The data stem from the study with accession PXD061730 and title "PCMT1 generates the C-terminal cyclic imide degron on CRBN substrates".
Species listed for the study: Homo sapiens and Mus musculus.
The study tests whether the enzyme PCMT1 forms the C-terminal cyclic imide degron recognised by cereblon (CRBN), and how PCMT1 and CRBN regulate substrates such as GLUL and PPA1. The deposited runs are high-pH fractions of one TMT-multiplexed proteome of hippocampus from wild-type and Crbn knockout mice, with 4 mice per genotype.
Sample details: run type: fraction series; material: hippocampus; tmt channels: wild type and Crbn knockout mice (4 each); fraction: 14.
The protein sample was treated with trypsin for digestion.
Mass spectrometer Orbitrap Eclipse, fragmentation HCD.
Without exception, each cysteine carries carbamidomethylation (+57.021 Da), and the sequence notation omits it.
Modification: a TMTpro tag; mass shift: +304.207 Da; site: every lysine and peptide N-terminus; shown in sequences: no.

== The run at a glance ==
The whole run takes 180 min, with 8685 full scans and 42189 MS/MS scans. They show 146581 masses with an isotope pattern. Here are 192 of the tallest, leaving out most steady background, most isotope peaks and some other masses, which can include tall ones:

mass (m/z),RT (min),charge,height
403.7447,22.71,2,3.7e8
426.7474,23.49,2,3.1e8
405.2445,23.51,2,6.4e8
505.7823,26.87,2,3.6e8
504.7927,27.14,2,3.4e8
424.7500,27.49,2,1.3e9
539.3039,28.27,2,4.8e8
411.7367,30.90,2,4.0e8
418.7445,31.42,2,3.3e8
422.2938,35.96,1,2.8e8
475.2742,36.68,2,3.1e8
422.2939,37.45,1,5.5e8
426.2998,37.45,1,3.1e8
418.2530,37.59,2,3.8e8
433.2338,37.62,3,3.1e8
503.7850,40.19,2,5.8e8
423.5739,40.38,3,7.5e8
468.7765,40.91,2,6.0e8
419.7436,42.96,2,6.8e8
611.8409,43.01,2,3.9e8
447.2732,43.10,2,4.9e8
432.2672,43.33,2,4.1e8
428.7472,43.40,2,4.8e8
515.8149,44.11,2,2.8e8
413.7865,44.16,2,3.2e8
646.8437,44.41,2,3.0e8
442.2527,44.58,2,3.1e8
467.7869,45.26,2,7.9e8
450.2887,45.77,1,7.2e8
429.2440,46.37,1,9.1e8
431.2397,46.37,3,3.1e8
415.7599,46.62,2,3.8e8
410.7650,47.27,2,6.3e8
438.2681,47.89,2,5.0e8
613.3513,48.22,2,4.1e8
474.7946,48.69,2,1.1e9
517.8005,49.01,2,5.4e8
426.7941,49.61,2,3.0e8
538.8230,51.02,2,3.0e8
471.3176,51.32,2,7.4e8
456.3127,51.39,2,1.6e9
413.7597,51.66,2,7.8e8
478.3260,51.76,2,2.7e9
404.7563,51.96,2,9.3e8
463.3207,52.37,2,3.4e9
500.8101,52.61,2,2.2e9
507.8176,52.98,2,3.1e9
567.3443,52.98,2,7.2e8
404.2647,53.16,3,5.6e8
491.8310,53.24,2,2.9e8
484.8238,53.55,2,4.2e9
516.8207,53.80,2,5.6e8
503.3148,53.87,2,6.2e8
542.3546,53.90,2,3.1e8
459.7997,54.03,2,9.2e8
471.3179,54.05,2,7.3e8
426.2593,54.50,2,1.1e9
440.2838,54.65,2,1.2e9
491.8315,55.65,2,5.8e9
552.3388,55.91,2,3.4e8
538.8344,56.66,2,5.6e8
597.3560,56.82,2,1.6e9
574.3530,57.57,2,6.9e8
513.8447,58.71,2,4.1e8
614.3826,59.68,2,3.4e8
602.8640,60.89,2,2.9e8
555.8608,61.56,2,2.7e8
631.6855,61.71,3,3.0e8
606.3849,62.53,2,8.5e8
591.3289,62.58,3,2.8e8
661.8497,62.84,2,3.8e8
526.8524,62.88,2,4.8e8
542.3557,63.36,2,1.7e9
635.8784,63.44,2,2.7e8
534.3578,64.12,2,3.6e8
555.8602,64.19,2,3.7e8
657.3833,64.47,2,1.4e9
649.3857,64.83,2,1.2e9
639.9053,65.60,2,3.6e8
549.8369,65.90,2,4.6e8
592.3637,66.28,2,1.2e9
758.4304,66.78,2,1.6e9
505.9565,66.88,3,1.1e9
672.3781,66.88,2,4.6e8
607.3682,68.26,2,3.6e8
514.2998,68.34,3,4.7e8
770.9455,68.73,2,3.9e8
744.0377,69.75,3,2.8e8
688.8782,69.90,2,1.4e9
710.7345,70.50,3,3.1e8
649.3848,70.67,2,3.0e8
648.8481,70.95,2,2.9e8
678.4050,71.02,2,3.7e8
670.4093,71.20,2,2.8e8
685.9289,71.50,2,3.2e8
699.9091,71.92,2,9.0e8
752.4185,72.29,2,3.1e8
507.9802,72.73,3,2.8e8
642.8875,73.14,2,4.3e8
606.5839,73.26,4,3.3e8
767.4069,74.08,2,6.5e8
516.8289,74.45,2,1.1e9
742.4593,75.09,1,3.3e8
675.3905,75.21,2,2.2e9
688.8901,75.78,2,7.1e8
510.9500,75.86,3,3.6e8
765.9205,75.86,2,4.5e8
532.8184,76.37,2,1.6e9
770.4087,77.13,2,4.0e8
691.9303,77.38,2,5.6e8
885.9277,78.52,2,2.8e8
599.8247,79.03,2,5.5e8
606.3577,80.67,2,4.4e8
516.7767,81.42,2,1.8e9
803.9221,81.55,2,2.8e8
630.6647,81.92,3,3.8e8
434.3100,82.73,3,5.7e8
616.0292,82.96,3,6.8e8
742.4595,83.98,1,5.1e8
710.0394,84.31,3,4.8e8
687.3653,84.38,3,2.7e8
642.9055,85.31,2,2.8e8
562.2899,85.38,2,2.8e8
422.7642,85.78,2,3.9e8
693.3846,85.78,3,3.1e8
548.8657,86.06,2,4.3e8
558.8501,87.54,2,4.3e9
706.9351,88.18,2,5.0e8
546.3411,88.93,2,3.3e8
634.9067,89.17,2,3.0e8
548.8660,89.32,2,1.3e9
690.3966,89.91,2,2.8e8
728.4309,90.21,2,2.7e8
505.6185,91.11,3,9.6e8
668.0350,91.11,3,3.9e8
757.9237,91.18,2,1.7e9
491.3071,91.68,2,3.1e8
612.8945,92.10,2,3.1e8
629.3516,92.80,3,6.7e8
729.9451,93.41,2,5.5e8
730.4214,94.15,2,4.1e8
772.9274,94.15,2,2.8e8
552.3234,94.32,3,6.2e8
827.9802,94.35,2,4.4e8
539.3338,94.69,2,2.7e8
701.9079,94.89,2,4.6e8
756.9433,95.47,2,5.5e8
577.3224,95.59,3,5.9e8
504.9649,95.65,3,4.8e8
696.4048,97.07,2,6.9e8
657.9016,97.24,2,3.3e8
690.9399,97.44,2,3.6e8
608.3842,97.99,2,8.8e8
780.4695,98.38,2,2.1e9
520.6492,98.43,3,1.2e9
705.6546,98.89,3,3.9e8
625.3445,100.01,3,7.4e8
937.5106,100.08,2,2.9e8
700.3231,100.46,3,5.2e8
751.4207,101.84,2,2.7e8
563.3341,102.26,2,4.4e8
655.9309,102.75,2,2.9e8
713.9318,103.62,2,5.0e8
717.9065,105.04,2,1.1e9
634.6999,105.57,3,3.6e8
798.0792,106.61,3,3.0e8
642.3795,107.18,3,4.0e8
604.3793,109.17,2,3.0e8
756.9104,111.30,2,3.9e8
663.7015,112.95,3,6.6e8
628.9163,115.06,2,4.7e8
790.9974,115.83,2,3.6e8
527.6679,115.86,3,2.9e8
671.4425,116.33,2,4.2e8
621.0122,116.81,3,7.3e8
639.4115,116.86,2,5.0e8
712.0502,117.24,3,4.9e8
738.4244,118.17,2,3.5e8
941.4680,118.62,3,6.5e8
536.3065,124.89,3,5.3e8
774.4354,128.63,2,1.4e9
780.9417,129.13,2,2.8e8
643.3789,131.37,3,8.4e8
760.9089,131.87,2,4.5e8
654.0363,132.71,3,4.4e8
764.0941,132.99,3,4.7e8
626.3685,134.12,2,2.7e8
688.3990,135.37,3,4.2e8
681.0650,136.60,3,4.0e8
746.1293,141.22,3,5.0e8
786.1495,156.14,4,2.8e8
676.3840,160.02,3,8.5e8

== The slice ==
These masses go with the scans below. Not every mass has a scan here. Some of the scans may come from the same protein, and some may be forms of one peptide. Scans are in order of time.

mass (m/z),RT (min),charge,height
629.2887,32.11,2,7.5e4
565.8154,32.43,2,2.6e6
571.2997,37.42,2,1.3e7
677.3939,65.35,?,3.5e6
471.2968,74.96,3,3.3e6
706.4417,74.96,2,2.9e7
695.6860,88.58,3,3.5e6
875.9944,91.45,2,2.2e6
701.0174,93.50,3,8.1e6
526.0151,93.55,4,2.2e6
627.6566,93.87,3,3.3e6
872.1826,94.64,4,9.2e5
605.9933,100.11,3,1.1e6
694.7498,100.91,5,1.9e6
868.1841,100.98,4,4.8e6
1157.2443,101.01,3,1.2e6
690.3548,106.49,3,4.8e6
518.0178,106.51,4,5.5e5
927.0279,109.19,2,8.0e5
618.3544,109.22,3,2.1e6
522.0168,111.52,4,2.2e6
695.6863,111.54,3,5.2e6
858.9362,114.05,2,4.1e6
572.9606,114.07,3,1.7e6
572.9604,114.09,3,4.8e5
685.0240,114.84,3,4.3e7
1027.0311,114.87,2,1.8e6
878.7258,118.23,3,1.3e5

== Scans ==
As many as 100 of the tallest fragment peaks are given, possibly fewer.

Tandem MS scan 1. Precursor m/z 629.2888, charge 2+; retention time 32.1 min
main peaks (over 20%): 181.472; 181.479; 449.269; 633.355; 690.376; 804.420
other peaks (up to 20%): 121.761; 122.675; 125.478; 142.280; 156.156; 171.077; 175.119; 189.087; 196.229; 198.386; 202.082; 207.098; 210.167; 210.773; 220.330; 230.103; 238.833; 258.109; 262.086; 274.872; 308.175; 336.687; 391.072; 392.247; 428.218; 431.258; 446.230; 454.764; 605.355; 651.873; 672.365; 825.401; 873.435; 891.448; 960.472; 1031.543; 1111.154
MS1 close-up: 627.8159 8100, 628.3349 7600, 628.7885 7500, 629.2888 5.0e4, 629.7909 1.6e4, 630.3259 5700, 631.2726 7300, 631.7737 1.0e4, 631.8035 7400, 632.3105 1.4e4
Sequence: SGPSGNSCTS
Match probability: 0.99
Annotation: [(189.087, "y2-H2O"), (207.098, "y2"), (392.247, "b1"), (431.258, "b2-H2O"), (449.269, "b2"), (605.355, "a4"), (633.355, "b4"), (672.365, "b5-H2O"), (690.376, "b5"), (804.420, "b6"), (873.435, "b7-H2O"), (891.448, "b7")]

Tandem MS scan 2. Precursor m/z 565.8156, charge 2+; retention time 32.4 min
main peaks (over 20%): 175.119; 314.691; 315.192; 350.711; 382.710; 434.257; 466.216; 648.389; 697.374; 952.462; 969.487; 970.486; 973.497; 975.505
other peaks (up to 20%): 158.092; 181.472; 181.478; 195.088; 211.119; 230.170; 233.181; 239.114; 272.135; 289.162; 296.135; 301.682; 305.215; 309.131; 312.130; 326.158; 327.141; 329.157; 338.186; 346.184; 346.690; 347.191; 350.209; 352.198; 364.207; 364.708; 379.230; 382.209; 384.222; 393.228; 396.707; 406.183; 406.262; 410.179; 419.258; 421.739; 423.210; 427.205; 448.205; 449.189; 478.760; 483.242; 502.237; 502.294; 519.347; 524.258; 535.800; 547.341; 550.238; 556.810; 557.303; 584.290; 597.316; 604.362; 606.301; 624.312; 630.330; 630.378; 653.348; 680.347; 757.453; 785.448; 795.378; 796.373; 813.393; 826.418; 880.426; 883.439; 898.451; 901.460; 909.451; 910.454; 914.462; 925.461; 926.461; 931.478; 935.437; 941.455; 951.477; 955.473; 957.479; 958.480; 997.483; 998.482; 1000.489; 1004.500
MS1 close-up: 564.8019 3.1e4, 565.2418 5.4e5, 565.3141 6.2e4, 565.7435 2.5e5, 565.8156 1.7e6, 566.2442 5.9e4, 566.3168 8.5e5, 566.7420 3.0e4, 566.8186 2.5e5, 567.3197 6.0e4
Sequence: EITHGNR
Match probability: 0.99
Annotation: [(158.092, "y1-NH3"), (175.119, "y1"), (272.135, "y2-NH3"), (289.162, "y2"), (296.135, "int. THG"), (305.215, "tag ion"), (309.131, "int. HGN"), (329.157, "y3-NH3"), (346.184, "y3"), (352.198, "int. ITH"), (384.222, "b4-H2O++"), (393.228, "b4++"), (406.262, "a1"), (410.179, "int. THGN"), (421.739, "b5++"), (434.257, "b1"), (466.216, "y4-NH3"), (478.760, "b6++"), (483.242, "y4"), (519.347, "a2"), (547.341, "b2"), (556.810, "parent-H2O++"), (557.303, "parent-NH3++"), (584.290, "y5"), (630.378, "b3-H2O"), (648.389, "b3"), (680.347, "y6-NH3"), (697.374, "y6"), (757.453, "a4"), (785.448, "b4")]

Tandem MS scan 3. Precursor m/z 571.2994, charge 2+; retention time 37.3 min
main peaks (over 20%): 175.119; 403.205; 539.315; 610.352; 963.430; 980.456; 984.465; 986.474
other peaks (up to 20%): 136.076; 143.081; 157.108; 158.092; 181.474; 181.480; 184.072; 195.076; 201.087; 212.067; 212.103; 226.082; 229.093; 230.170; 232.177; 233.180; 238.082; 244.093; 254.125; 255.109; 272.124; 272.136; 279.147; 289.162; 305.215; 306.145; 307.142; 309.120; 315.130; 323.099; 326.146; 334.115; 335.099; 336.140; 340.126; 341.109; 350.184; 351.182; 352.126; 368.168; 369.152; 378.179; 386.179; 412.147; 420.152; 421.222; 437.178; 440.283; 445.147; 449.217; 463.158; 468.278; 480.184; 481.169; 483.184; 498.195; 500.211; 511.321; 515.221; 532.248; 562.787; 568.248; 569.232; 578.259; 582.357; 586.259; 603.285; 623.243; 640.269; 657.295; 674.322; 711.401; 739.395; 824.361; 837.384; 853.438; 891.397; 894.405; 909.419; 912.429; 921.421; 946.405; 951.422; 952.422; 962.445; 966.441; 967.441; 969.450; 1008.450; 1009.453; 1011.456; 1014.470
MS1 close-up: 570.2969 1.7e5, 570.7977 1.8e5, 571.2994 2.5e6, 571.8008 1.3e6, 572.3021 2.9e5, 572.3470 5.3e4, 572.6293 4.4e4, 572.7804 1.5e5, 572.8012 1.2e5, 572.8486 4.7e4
Sequence: YAAENNR
Match probability: 0.99
Annotation: [(136.076, "immonium Y"), (157.108, "y1-H2O"), (158.092, "y1-NH3"), (175.119, "y1"), (272.124, "int. AAE"), (272.136, "y2-NH3"), (289.162, "y2"), (305.215, "tag ion"), (315.130, "int. AEN"), (386.179, "y3-NH3"), (403.205, "y3"), (440.283, "a1"), (468.278, "b1"), (511.321, "a2"), (515.221, "y4-NH3"), (532.248, "y4"), (539.315, "b2"), (562.787, "parent-NH3++"), (582.357, "a3"), (586.259, "y5-NH3"), (603.285, "y5"), (610.352, "b3"), (657.295, "y6-NH3"), (674.322, "y6"), (711.401, "a4"), (739.395, "b4"), (853.438, "b5")]

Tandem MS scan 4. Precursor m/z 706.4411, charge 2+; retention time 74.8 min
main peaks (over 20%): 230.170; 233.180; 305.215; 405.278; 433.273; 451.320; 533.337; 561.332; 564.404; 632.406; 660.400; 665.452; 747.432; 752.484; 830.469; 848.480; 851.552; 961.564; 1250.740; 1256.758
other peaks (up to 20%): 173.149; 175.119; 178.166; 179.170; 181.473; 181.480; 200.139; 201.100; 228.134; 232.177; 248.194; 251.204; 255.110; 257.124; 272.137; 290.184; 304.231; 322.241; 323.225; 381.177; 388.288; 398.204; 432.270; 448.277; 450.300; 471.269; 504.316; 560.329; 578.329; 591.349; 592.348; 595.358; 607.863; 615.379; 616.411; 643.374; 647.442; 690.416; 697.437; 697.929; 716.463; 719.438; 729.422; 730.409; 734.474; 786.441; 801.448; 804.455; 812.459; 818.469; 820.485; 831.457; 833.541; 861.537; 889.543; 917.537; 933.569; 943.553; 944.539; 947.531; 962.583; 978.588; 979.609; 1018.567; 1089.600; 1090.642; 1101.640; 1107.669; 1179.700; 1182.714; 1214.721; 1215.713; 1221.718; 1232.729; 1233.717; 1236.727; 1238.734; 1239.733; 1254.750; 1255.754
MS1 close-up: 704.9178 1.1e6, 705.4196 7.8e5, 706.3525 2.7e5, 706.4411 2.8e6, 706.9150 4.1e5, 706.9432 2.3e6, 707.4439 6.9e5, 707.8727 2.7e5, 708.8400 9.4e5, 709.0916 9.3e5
Sequence: QQVSTLK
Match probability: 0.99
Annotation: [(200.139, "int. QV-CO"), (228.134, "int. QV"), (305.215, "tag ion"), (405.278, "a1"), (433.273, "b1"), (451.320, "y1"), (533.337, "a2"), (561.332, "b2"), (564.404, "y2"), (632.406, "a3"), (643.374, "b3-NH3"), (647.442, "y3-H2O"), (660.400, "b3"), (665.452, "y3"), (697.437, "parent-H2O++"), (697.929, "parent-NH3++"), (719.438, "a4"), (729.422, "b4-H2O"), (730.409, "b4-NH3"), (734.474, "y4-H2O"), (747.432, "b4"), (752.484, "y4"), (820.485, "a5"), (830.469, "b5-H2O"), (831.457, "b5-NH3"), (833.541, "y5-H2O"), (848.480, "b5"), (851.552, "y5"), (933.569, "a6"), (943.553, "b6-H2O"), (944.539, "b6-NH3"), (961.564, "b6"), (962.583, "y6-NH3"), (979.609, "y6")]

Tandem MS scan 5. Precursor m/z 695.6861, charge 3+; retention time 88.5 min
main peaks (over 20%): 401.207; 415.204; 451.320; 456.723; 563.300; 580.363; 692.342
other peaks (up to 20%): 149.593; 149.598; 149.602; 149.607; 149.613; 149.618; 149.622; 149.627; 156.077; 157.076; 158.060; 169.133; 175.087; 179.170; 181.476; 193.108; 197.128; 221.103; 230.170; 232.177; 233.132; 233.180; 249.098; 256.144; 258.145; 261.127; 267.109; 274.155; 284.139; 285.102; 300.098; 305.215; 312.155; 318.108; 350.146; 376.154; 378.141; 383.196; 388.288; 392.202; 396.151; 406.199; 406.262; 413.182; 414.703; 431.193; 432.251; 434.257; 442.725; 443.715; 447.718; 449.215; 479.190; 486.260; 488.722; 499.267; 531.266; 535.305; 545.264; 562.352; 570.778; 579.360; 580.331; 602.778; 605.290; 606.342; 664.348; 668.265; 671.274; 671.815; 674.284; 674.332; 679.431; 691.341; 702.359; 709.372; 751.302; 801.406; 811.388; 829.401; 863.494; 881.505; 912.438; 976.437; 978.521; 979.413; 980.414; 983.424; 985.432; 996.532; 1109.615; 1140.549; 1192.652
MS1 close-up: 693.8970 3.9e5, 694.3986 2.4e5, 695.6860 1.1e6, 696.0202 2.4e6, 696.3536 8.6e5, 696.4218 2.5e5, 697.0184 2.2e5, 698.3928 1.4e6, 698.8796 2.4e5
Sequence: EEEHM[Oxidation]IDW[Oxidation]VEK
Match probability: 0.90
Annotation: [(233.132, "int. M[Oxidation]I-CO"), (249.098, "int. EH-H2O"), (261.127, "int. M[Oxidation]I"), (267.109, "int. EH"), (285.102, "int. HM[Oxidation]"), (305.215, "tag ion"), (318.108, "int. DW[Oxidation]"), (376.154, "int. M[Oxidation]ID"), (378.141, "int. EEH-H2O"), (396.151, "int. EEH"), (406.199, "b4-H2O++"), (406.262, "a1"), (415.204, "b4++"), (431.193, "int. IDW[Oxidation]"), (432.251, "y4-H2O++"), (434.257, "b1"), (451.320, "y1"), (488.722, "b5++"), (535.305, "a2"), (545.264, "b6++"), (562.352, "y2-H2O"), (563.300, "b2"), (580.363, "y2"), (602.778, "b7++"), (664.348, "a3"), (674.332, "b3-H2O"), (679.431, "y3"), (692.342, "b3"), (801.406, "a4"), (811.388, "b4-H2O"), (829.401, "b4"), (863.494, "y4-H2O"), (881.505, "y4"), (912.438, "b5-CH4SO"), (976.437, "b5"), (978.521, "y5-H2O"), (996.532, "y5"), (1109.615, "y6"), (1140.549, "b7-CH4SO"), (1192.652, "y7-CH4SO")]

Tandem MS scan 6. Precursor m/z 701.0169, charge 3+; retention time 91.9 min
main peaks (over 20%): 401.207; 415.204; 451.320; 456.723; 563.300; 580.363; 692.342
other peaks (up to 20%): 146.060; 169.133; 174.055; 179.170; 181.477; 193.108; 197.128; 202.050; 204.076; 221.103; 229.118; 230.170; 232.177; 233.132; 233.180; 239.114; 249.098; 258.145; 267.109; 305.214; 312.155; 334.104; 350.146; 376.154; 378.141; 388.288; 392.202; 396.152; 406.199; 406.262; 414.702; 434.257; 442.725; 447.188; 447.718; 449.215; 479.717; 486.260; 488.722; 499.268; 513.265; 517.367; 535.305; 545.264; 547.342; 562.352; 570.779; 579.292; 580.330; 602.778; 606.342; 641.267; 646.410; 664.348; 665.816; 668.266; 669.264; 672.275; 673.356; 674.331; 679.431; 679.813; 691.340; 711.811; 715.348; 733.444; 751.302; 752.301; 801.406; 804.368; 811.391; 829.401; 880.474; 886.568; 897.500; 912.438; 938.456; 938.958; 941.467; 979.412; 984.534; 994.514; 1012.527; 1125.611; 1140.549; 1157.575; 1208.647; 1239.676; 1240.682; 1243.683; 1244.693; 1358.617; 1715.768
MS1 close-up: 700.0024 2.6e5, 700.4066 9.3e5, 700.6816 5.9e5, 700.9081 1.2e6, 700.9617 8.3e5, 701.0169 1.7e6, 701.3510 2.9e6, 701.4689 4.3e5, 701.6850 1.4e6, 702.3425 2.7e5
Relative to scan 5, this peptide measures about 15.99 Da heavier. Recurring here: that scan's b4, b4++, b5++, b6++, b7++, y1, y2 and y3. Moved by the same mass: scan 5's y4 to 897.500, y5 to 1012.527, y6 to 1125.611.
Sequence: EEEHM[Oxidation]IDW[Dioxidation]VEK
Match probability: 0.90
Annotation: [(229.118, "int. ID"), (239.114, "int. EH-CO"), (249.098, "int. EH-H2O"), (267.109, "int. EH"), (305.214, "tag ion"), (334.104, "int. DW[Dioxidation]"), (376.154, "int. M[Oxidation]ID"), (378.141, "int. EEH-H2O"), (396.152, "int. EEH"), (406.199, "b4-H2O++"), (406.262, "a1"), (415.204, "b4++"), (434.257, "b1"), (447.188, "int. IDW[Dioxidation]"), (451.320, "y1"), (479.717, "b5-H2O++"), (488.722, "b5++"), (535.305, "a2"), (545.264, "b6++"), (562.352, "y2-H2O"), (563.300, "b2"), (580.363, "y2"), (602.778, "b7++"), (664.348, "a3"), (674.331, "b3-H2O"), (679.431, "y3"), (692.342, "b3"), (711.811, "b8++"), (801.406, "a4"), (811.391, "b4-H2O"), (829.401, "b4"), (880.474, "y4-NH3"), (897.500, "y4"), (912.438, "b5-CH4SO"), (994.514, "y5-H2O"), (1012.527, "y5"), (1125.611, "y6"), (1140.549, "b7-CH4SO"), (1208.647, "y7-CH4SO"), (1358.617, "b8-CH4SO")]

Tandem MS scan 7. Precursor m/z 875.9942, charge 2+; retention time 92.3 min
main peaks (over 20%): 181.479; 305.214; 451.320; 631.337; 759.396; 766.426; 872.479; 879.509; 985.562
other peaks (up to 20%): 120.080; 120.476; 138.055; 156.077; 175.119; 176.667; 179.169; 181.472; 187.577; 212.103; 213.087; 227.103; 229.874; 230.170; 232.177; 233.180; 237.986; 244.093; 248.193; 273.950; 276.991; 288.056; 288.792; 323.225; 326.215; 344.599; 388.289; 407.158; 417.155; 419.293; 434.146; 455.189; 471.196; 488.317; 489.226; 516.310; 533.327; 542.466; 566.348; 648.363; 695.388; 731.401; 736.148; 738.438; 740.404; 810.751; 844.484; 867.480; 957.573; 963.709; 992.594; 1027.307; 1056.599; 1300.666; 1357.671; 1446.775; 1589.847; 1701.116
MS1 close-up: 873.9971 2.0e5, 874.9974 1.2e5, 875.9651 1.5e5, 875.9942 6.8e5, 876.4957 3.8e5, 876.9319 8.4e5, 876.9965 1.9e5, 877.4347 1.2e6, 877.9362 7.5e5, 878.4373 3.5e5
Sequence: PNDQILAEDK
Match probability: 0.99
Annotation: [(244.093, "int. DQ"), (305.214, "tag ion"), (451.320, "y1"), (488.317, "a2"), (516.310, "b2"), (566.348, "y2"), (631.337, "b3"), (695.388, "y3"), (731.401, "a4"), (759.396, "b4"), (766.426, "y4"), (844.484, "a5"), (867.480, "parent-NH3++"), (872.479, "b5"), (879.509, "y5"), (957.573, "a6"), (985.562, "b6"), (992.594, "y6"), (1056.599, "b7"), (1300.666, "b9")]

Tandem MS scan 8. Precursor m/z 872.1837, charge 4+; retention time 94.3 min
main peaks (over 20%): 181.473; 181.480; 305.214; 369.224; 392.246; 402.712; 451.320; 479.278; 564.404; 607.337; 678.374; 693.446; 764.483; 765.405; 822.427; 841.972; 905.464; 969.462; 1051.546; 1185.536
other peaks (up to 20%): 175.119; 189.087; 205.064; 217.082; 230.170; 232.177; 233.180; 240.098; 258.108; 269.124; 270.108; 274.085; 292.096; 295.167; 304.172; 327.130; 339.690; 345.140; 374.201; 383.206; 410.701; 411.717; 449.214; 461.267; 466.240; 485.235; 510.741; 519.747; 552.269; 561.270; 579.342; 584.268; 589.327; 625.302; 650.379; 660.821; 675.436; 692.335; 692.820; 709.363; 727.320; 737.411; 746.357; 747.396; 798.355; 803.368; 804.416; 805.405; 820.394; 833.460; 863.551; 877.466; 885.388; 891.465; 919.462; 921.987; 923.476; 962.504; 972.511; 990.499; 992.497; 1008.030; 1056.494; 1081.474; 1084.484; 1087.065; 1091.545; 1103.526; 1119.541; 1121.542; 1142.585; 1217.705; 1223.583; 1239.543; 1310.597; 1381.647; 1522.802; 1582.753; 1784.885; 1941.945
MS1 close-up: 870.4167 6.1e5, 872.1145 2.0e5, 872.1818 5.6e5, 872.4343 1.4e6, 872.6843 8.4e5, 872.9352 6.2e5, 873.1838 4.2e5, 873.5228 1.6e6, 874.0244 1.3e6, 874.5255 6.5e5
Sequence: SSQASGM[Oxidation]SEQASATCPPRDPEQVAELK
Match probability: 0.99
Annotation: [(189.087, "int. SE-CO"), (205.064, "int. GM[Oxidation]"), (217.082, "int. SE"), (240.098, "int. EQ-H2O"), (258.108, "int. EQ"), (274.085, "int. SGM[Oxidation]-H2O"), (292.096, "int. SGM[Oxidation]"), (305.214, "tag ion"), (327.130, "int. SEQ-H2O"), (345.140, "int. SEQ"), (392.246, "b1"), (451.320, "y1"), (461.267, "b2-H2O"), (466.240, "int. PPRD"), (479.278, "b2"), (564.404, "y2"), (579.342, "a3"), (589.327, "b3-H2O"), (607.337, "b3"), (650.379, "a4"), (675.436, "y3-H2O"), (678.374, "b4"), (692.335, "int. PPRDPE"), (693.446, "y3"), (737.411, "a5"), (747.396, "b5-H2O"), (764.483, "y4"), (765.405, "b5"), (804.416, "b6-H2O"), (805.405, "b6-NH3"), (822.427, "b6"), (833.460, "y12-NH3++"), (841.972, "y12++"), (863.551, "y5"), (905.464, "b7-CH4SO"), (921.987, "y13++"), (969.462, "b7"), (972.511, "y14++"), (992.497, "b8-CH4SO"), (1008.030, "y15++"), (1051.546, "y16++"), (1056.494, "b8"), (1087.065, "y17++"), (1121.542, "b9-CH4SO"), (1142.585, "y18-NH3++"), (1185.536, "b9"), (1217.705, "y8"), (1239.543, "b21-NH3++")]

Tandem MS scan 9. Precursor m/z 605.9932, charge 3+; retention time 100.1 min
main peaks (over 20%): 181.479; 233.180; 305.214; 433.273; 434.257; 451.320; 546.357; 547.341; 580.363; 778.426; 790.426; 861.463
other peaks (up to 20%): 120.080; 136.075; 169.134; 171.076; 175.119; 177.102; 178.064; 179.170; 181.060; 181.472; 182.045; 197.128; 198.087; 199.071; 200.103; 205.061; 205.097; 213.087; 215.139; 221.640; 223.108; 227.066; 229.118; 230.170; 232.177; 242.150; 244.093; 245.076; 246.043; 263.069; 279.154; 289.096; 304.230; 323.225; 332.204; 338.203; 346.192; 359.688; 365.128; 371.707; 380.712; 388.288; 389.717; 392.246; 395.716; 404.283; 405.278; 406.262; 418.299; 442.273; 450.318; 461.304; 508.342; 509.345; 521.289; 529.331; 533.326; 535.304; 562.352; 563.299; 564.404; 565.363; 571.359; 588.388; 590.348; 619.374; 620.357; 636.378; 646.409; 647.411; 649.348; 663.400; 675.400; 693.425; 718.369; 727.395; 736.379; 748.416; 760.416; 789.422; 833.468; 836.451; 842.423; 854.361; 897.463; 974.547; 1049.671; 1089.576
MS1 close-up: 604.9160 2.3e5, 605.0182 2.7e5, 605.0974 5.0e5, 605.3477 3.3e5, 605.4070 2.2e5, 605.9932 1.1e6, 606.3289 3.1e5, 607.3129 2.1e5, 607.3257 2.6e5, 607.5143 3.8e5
Sequence: Q[Deamidated]IQDAIDM[Oxidation]EK
Match probability: 0.60
Alternatives: QIQ[Deamidated]DAIDM[Oxidation]EK [0.35]
Positional isomers that this scan does not fully resolve.
Annotation for the first candidate: [(305.214, "tag ion"), (406.262, "a1"), (434.257, "b1"), (451.320, "y1"), (529.331, "b2-H2O"), (547.341, "b2"), (562.352, "y2-H2O"), (580.363, "y2"), (647.411, "a3"), (663.400, "y3-CH4SO"), (675.400, "b3"), (727.395, "y3"), (778.426, "y4-CH4SO"), (790.426, "b4"), (833.468, "a5"), (842.423, "y4"), (861.463, "b5"), (974.547, "b6"), (1089.576, "b7")]

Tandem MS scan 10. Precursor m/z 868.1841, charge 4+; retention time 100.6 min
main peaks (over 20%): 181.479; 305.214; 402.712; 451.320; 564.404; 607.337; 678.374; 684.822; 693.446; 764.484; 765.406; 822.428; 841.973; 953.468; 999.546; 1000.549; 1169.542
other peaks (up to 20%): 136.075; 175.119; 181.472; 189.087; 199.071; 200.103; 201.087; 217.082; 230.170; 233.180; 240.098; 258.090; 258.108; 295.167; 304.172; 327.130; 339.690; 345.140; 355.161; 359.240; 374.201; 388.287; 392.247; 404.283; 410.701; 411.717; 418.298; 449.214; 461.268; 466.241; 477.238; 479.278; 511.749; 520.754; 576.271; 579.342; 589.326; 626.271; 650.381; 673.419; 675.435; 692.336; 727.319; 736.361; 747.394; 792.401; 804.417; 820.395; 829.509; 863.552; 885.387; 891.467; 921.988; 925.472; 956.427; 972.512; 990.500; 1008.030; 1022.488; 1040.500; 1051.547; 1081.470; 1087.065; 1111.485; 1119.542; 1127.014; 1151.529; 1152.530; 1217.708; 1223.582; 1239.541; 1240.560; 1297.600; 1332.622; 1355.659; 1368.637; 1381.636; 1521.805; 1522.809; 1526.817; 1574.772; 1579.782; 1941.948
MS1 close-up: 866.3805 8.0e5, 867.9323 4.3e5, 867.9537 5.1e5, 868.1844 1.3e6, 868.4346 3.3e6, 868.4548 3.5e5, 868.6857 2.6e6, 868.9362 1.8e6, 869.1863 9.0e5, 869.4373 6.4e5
Compared with scan 8, the neutral mass is about 16.00 Da lighter. Recurring here: that scan's y5, y8, y12++, y13++, y14++, y15++, y16++ and y17++. Moved by the same mass: scan 8's b7 to 953.468, b8 to 1040.500, b9 to 1169.542.
Sequence: SSQASGMSEQASATCPPRDPEQVAELK
Match probability: 0.99
Annotation: [(189.087, "int. SE-CO"), (199.071, "int. SE-H2O"), (200.103, "int. QA"), (201.087, "int. AE"), (217.082, "int. SE"), (240.098, "int. EQ-H2O"), (258.090, "int. CP"), (258.108, "int. EQ"), (305.214, "tag ion"), (327.130, "int. SEQ-H2O"), (345.140, "int. SEQ"), (355.161, "int. PEQ"), (392.247, "b1"), (451.320, "y1"), (461.268, "b2-H2O"), (466.241, "int. PPRD"), (479.278, "b2"), (564.404, "y2"), (579.342, "a3"), (589.326, "b3-H2O"), (607.337, "b3"), (650.381, "a4"), (675.435, "y3-H2O"), (678.374, "b4"), (692.336, "int. PPRDPE"), (693.446, "y3"), (747.394, "b5-H2O"), (764.484, "y4"), (765.406, "b5"), (804.417, "b6-H2O"), (822.428, "b6"), (841.973, "y12++"), (863.552, "y5"), (921.988, "y13++"), (925.472, "a7"), (953.468, "b7"), (972.512, "y14++"), (1008.030, "y15++"), (1022.488, "b8-H2O"), (1040.500, "b8"), (1051.547, "y16++"), (1087.065, "y17++"), (1127.014, "b19++"), (1151.529, "b9-H2O"), (1152.530, "b9-H2O M+1"), (1169.542, "b9"), (1217.708, "y8"), (1297.600, "b10"), (1368.637, "b11")]

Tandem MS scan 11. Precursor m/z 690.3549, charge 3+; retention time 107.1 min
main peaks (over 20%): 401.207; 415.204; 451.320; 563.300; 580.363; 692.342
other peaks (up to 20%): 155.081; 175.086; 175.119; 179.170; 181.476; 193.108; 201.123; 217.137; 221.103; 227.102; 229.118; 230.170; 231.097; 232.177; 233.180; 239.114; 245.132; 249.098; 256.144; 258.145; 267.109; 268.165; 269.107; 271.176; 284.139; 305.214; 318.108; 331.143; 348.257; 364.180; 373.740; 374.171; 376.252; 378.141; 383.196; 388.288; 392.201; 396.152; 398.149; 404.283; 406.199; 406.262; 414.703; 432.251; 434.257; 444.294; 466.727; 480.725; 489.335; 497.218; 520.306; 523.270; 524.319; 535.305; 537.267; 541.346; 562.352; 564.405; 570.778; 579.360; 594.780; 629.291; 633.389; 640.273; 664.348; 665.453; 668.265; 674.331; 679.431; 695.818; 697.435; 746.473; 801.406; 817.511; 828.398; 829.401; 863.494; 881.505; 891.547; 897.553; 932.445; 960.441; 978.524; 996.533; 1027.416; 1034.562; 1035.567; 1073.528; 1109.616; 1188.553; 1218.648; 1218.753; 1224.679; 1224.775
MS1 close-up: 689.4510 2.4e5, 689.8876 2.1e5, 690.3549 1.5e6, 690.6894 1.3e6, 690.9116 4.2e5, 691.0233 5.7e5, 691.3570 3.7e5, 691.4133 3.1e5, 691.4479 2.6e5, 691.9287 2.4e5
Against scan 5, this peptide measures about 15.99 Da lighter. Shared peaks include scan 5's b4, b4++, y1, y2, y3, y4, y5 and y6. Shifted by that mass, divided by the ion's charge: scan 5's b5 to 960.441, b5++ to 480.725, b6++ to 537.267, b7++ to 594.780.
Sequence: EEEHMIDW[Oxidation]VEK
Match probability: 0.99
Annotation: [(201.123, "int. ID-CO"), (217.137, "int. MI-CO"), (229.118, "int. ID"), (239.114, "int. EH-CO"), (245.132, "int. MI"), (249.098, "int. EH-H2O"), (267.109, "int. EH"), (269.107, "int. HM"), (305.214, "tag ion"), (318.108, "int. DW[Oxidation]"), (378.141, "int. EEH-H2O"), (396.152, "int. EEH"), (398.149, "int. EHM"), (406.199, "b4-H2O++"), (406.262, "a1"), (415.204, "b4++"), (432.251, "y4-H2O++"), (434.257, "b1"), (451.320, "y1"), (480.725, "b5++"), (497.218, "int. HMID"), (535.305, "a2"), (537.267, "b6++"), (562.352, "y2-H2O"), (563.300, "b2"), (580.363, "y2"), (594.780, "b7++"), (664.348, "a3"), (674.331, "b3-H2O"), (679.431, "y3"), (692.342, "b3"), (695.818, "b8++"), (801.406, "a4"), (829.401, "b4"), (863.494, "y4-H2O"), (881.505, "y4"), (932.445, "a5"), (960.441, "b5"), (978.524, "y5-H2O"), (996.533, "y5"), (1073.528, "b6"), (1109.616, "y6"), (1188.553, "b7")]

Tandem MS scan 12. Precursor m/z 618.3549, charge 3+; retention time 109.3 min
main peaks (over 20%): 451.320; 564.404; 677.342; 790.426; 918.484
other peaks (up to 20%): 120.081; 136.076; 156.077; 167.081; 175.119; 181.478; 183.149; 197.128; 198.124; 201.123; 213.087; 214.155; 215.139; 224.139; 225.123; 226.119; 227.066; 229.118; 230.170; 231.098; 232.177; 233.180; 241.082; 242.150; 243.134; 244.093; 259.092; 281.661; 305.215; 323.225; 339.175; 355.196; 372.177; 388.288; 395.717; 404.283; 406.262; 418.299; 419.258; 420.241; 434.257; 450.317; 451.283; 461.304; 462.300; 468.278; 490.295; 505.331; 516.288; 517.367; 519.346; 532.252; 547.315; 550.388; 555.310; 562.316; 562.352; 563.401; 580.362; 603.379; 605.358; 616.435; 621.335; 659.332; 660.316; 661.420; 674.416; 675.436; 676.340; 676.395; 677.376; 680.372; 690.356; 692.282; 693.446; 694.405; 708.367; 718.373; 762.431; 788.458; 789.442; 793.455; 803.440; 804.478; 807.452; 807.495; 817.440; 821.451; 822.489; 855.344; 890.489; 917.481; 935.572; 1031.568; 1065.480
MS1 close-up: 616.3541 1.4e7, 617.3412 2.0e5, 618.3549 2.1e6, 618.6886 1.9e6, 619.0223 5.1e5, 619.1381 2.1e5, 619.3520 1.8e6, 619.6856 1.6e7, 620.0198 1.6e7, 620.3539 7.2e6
Sequence: EQDLQLEELK
Match probability: 0.99
Annotation: [(201.123, "int. DL-CO"), (214.155, "int. LQ-CO"), (215.139, "int. LE-CO"), (225.123, "int. LE-H2O"), (229.118, "int. DL"), (231.098, "int. EE-CO"), (241.082, "int. EE-H2O"), (242.150, "int. LQ"), (243.134, "int. LE"), (244.093, "int. QD"), (259.092, "int. EE"), (305.215, "tag ion"), (372.177, "int. LEE"), (406.262, "a1"), (434.257, "b1"), (451.320, "y1"), (562.316, "b2"), (564.404, "y2"), (659.332, "b3-H2O"), (660.316, "b3-NH3"), (675.436, "y3-H2O"), (677.342, "b3"), (693.446, "y3"), (762.431, "a4"), (790.426, "b4"), (804.478, "y4-H2O"), (822.489, "y4"), (890.489, "a5"), (918.484, "b5"), (935.572, "y5"), (1031.568, "b6")]

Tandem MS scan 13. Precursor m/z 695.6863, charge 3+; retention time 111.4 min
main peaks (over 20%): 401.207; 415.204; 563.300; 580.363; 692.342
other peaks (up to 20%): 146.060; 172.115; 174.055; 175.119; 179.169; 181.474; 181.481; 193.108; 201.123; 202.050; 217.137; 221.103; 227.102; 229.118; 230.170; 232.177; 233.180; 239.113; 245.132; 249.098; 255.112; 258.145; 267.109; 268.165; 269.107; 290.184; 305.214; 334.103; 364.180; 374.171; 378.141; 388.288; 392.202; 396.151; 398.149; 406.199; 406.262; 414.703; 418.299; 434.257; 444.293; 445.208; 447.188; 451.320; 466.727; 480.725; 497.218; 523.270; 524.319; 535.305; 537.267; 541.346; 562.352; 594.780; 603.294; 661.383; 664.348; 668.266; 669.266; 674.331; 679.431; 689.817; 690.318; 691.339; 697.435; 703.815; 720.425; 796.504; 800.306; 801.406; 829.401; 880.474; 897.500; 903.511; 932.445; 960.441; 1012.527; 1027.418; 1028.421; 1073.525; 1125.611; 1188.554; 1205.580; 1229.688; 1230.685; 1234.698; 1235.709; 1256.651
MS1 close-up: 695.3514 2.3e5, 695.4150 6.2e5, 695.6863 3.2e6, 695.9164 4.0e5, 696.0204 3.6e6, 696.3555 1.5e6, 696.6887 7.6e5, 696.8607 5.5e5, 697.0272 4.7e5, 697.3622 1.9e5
Relative to scan 6, this peptide measures about 15.99 Da lighter. Shared peaks include that scan's b4, b4++, y1, y2, y3, y4, y5 and y6. Moved by the same mass, divided by the ion's charge: scan 6's b5++ to 480.725, b6++ to 537.267, b7++ to 594.780, b8++ to 703.815.
Sequence: EEEHMIDW[Dioxidation]VEK
Match probability: 0.90
Annotation: [(201.123, "int. ID-CO"), (217.137, "int. MI-CO"), (229.118, "int. ID"), (239.113, "int. EH-CO"), (245.132, "int. MI"), (249.098, "int. EH-H2O"), (267.109, "int. EH"), (269.107, "int. HM"), (305.214, "tag ion"), (334.103, "int. DW[Dioxidation]"), (378.141, "int. EEH-H2O"), (396.151, "int. EEH"), (398.149, "int. EHM"), (406.199, "b4-H2O++"), (406.262, "a1"), (415.204, "b4++"), (434.257, "b1"), (447.188, "int. IDW[Dioxidation]"), (451.320, "y1"), (480.725, "b5++"), (497.218, "int. HMID"), (535.305, "a2"), (537.267, "b6++"), (562.352, "y2-H2O"), (563.300, "b2"), (580.363, "y2"), (594.780, "b7++"), (664.348, "a3"), (674.331, "b3-H2O"), (679.431, "y3"), (692.342, "b3"), (703.815, "b8++"), (801.406, "a4"), (829.401, "b4"), (880.474, "y4-NH3"), (897.500, "y4"), (932.445, "a5"), (960.441, "b5"), (1012.527, "y5"), (1073.525, "b6"), (1125.611, "y6"), (1188.554, "b7"), (1256.651, "y7")]

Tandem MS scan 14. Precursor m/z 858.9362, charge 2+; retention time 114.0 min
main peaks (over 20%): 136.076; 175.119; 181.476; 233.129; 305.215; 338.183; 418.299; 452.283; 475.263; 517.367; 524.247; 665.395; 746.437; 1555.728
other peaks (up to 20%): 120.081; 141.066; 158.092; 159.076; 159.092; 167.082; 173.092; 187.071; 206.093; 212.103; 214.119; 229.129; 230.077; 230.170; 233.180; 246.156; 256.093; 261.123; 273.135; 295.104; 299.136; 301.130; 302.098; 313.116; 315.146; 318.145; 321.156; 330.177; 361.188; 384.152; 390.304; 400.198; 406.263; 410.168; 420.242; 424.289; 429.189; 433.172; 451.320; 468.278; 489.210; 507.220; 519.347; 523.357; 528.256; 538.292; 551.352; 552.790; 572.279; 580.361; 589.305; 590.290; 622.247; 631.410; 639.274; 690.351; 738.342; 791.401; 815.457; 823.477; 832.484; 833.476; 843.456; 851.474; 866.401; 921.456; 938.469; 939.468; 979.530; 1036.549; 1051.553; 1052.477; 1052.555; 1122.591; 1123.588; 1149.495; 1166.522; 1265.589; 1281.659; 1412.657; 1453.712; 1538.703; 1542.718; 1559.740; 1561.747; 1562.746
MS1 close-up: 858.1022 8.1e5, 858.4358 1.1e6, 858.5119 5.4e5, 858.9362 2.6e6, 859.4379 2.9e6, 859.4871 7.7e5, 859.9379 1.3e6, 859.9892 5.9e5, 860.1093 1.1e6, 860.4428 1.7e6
Sequence: FVNWQVDGEYR
Match probability: 0.99
Annotation: [(120.081, "immonium F"), (136.076, "immonium Y"), (158.092, "y1-NH3"), (159.076, "int. GE-CO"), (159.092, "immonium W"), (175.119, "y1"), (187.071, "int. GE"), (214.119, "int. VN"), (273.135, "int. NW-CO"), (301.130, "int. NW"), (302.098, "int. DGE"), (305.215, "tag ion"), (315.146, "int. WQ"), (321.156, "y2-NH3"), (338.183, "y2"), (400.198, "int. VNW"), (424.289, "a1"), (429.189, "int. NWQ"), (452.283, "b1"), (507.220, "y4-NH3"), (523.357, "a2"), (524.247, "y4"), (528.256, "int. VNWQ"), (551.352, "b2"), (622.247, "y5-NH3"), (639.274, "y5"), (665.395, "b3"), (738.342, "y6"), (823.477, "a4"), (851.474, "b4"), (866.401, "y7"), (979.530, "b5"), (1052.477, "y8"), (1149.495, "y9-NH3"), (1166.522, "y9"), (1265.589, "y10")]

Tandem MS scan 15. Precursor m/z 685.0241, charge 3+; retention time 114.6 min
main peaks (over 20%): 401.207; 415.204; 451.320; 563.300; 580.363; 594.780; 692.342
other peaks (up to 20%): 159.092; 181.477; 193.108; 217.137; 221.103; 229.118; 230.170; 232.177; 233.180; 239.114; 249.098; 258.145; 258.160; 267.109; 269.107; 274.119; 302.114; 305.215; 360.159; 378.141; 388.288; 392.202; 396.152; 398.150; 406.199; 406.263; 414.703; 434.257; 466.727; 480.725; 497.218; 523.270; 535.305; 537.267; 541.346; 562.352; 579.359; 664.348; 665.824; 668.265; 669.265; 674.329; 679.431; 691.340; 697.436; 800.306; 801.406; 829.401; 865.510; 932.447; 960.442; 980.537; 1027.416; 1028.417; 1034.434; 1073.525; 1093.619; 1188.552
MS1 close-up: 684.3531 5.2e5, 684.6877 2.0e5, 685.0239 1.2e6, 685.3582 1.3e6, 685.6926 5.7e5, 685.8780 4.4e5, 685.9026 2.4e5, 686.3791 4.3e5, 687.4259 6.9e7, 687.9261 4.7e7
Compared with scan 11, the neutral mass is about 15.99 Da lighter. Shared peaks include scan 11's b5++, b6, b6++, b7, b7++, y1, y2 and y3. Shifted by that mass: that scan's y4 to 865.510, y5 to 980.537, y6 to 1093.619.
Sequence: EEEHMIDWVEK
Match probability: 0.99
Annotation: [(159.092, "immonium W"), (229.118, "int. ID"), (239.114, "int. EH-CO"), (249.098, "int. EH-H2O"), (267.109, "int. EH"), (269.107, "int. HM"), (274.119, "int. DW-CO"), (302.114, "int. DW"), (305.215, "tag ion"), (360.159, "int. MID"), (378.141, "int. EEH-H2O"), (396.152, "int. EEH"), (398.150, "int. EHM"), (406.199, "b4-H2O++"), (406.263, "a1"), (415.204, "b4++"), (434.257, "b1"), (451.320, "y1"), (480.725, "b5++"), (497.218, "int. HMID"), (535.305, "a2"), (537.267, "b6++"), (562.352, "y2-H2O"), (563.300, "b2"), (580.363, "y2"), (594.780, "b7++"), (664.348, "a3"), (674.329, "b3-H2O"), (679.431, "y3"), (692.342, "b3"), (801.406, "y10-H2O++"), (829.401, "b4"), (865.510, "y4"), (932.447, "a5"), (960.442, "b5"), (980.537, "y5"), (1073.525, "b6"), (1093.619, "y6"), (1188.552, "b7")]

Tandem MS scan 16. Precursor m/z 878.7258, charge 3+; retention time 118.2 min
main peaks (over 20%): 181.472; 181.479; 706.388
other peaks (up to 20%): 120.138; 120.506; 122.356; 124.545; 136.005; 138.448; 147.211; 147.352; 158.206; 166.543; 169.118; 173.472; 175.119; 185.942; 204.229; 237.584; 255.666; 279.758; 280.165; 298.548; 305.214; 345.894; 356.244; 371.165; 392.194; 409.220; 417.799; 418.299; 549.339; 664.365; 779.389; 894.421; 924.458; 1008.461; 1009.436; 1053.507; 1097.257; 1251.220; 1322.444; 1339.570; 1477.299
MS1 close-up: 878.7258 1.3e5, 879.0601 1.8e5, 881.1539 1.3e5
Sequence: LMDDN[Deamidated]DSENNQESMPSLSFR
Match probability: 0.85
Alternatives: LMDDNDSEN[Deamidated]NQESMPSLSFR [0.15]
Positional isomers that this scan does not fully resolve.
Annotation for the first candidate: [(175.119, "y1"), (305.214, "tag ion"), (392.194, "y3-NH3"), (409.220, "y3"), (418.299, "b1"), (549.339, "b2"), (664.365, "b3"), (706.388, "y6"), (779.389, "b4"), (894.421, "b5"), (924.458, "y8"), (1009.436, "b6"), (1053.507, "y9"), (1339.570, "b9")]

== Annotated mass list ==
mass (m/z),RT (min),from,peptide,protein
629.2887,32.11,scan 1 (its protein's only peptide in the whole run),SGPSGNSCTS,Pip5k1a (rests on one peptide)
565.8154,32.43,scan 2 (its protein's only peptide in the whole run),EITHGNR,Mrpl49 (rests on one peptide)
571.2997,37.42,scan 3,YAAENNR,Adk
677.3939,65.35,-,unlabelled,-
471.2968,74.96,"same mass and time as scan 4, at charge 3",QQVSTLK,Uso1
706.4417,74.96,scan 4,QQVSTLK,Uso1
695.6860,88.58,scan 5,EEEHM[Oxidation]IDW[Oxidation]VEK,Atp5pb
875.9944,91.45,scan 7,PNDQILAEDK,Adk
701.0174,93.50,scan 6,EEEHM[Oxidation]IDW[Dioxidation]VEK,Atp5pb
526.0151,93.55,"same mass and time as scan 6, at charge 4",EEEHM[Oxidation]IDW[Dioxidation]VEK,Atp5pb
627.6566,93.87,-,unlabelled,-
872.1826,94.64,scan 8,SSQASGM[Oxidation]SEQASATCPPRDPEQVAELK,Uso1
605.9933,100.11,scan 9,Q[Deamidated]IQDAIDM[Oxidation]EK (site uncertain),Atp5pb
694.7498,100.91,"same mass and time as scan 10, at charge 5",SSQASGMSEQASATCPPRDPEQVAELK,Uso1
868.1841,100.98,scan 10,SSQASGMSEQASATCPPRDPEQVAELK,Uso1
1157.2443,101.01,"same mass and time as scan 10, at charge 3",SSQASGMSEQASATCPPRDPEQVAELK,Uso1
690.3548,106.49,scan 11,EEEHMIDW[Oxidation]VEK,Atp5pb
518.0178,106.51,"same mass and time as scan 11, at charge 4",EEEHMIDW[Oxidation]VEK,Atp5pb
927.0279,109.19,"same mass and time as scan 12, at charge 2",EQDLQLEELK,Uso1
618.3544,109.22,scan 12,EQDLQLEELK,Uso1
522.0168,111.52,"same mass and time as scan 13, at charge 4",EEEHMIDW[Dioxidation]VEK,Atp5pb
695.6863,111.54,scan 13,EEEHMIDW[Dioxidation]VEK,Atp5pb
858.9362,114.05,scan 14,FVNWQVDGEYR,Tomm40
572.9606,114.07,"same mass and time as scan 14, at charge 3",FVNWQVDGEYR,Tomm40
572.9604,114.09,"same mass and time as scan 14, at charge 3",FVNWQVDGEYR,Tomm40
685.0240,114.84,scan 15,EEEHMIDWVEK,Atp5pb
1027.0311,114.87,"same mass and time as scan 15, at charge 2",EEEHMIDWVEK,Atp5pb
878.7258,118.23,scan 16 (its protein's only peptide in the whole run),LMDDN[Deamidated]DSENNQESMPSLSFR (site uncertain),Kcnd3 (rests on one peptide)

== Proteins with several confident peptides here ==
- Scans 3 and 7: 2 peptides of Adenosine kinase (Adk, P55264). These scans cover residues 51-60 and 201-207 of its 361 residues.
- Scans 4, 8, 10 and 12: 3 peptides of General vesicular transport factor p115 (Uso1, Q9Z1Z0). These scans cover residues 661-677 and 765-791 of its 959 residues.
- Scans 5, 6, 9, 11, 13 and 15: 2 peptides of ATP synthase peripheral stalk subunit b, mitochondrial (Atp5pb, Q9CQQ7). These scans cover residues 145-154 and 211-221 of its 256 residues.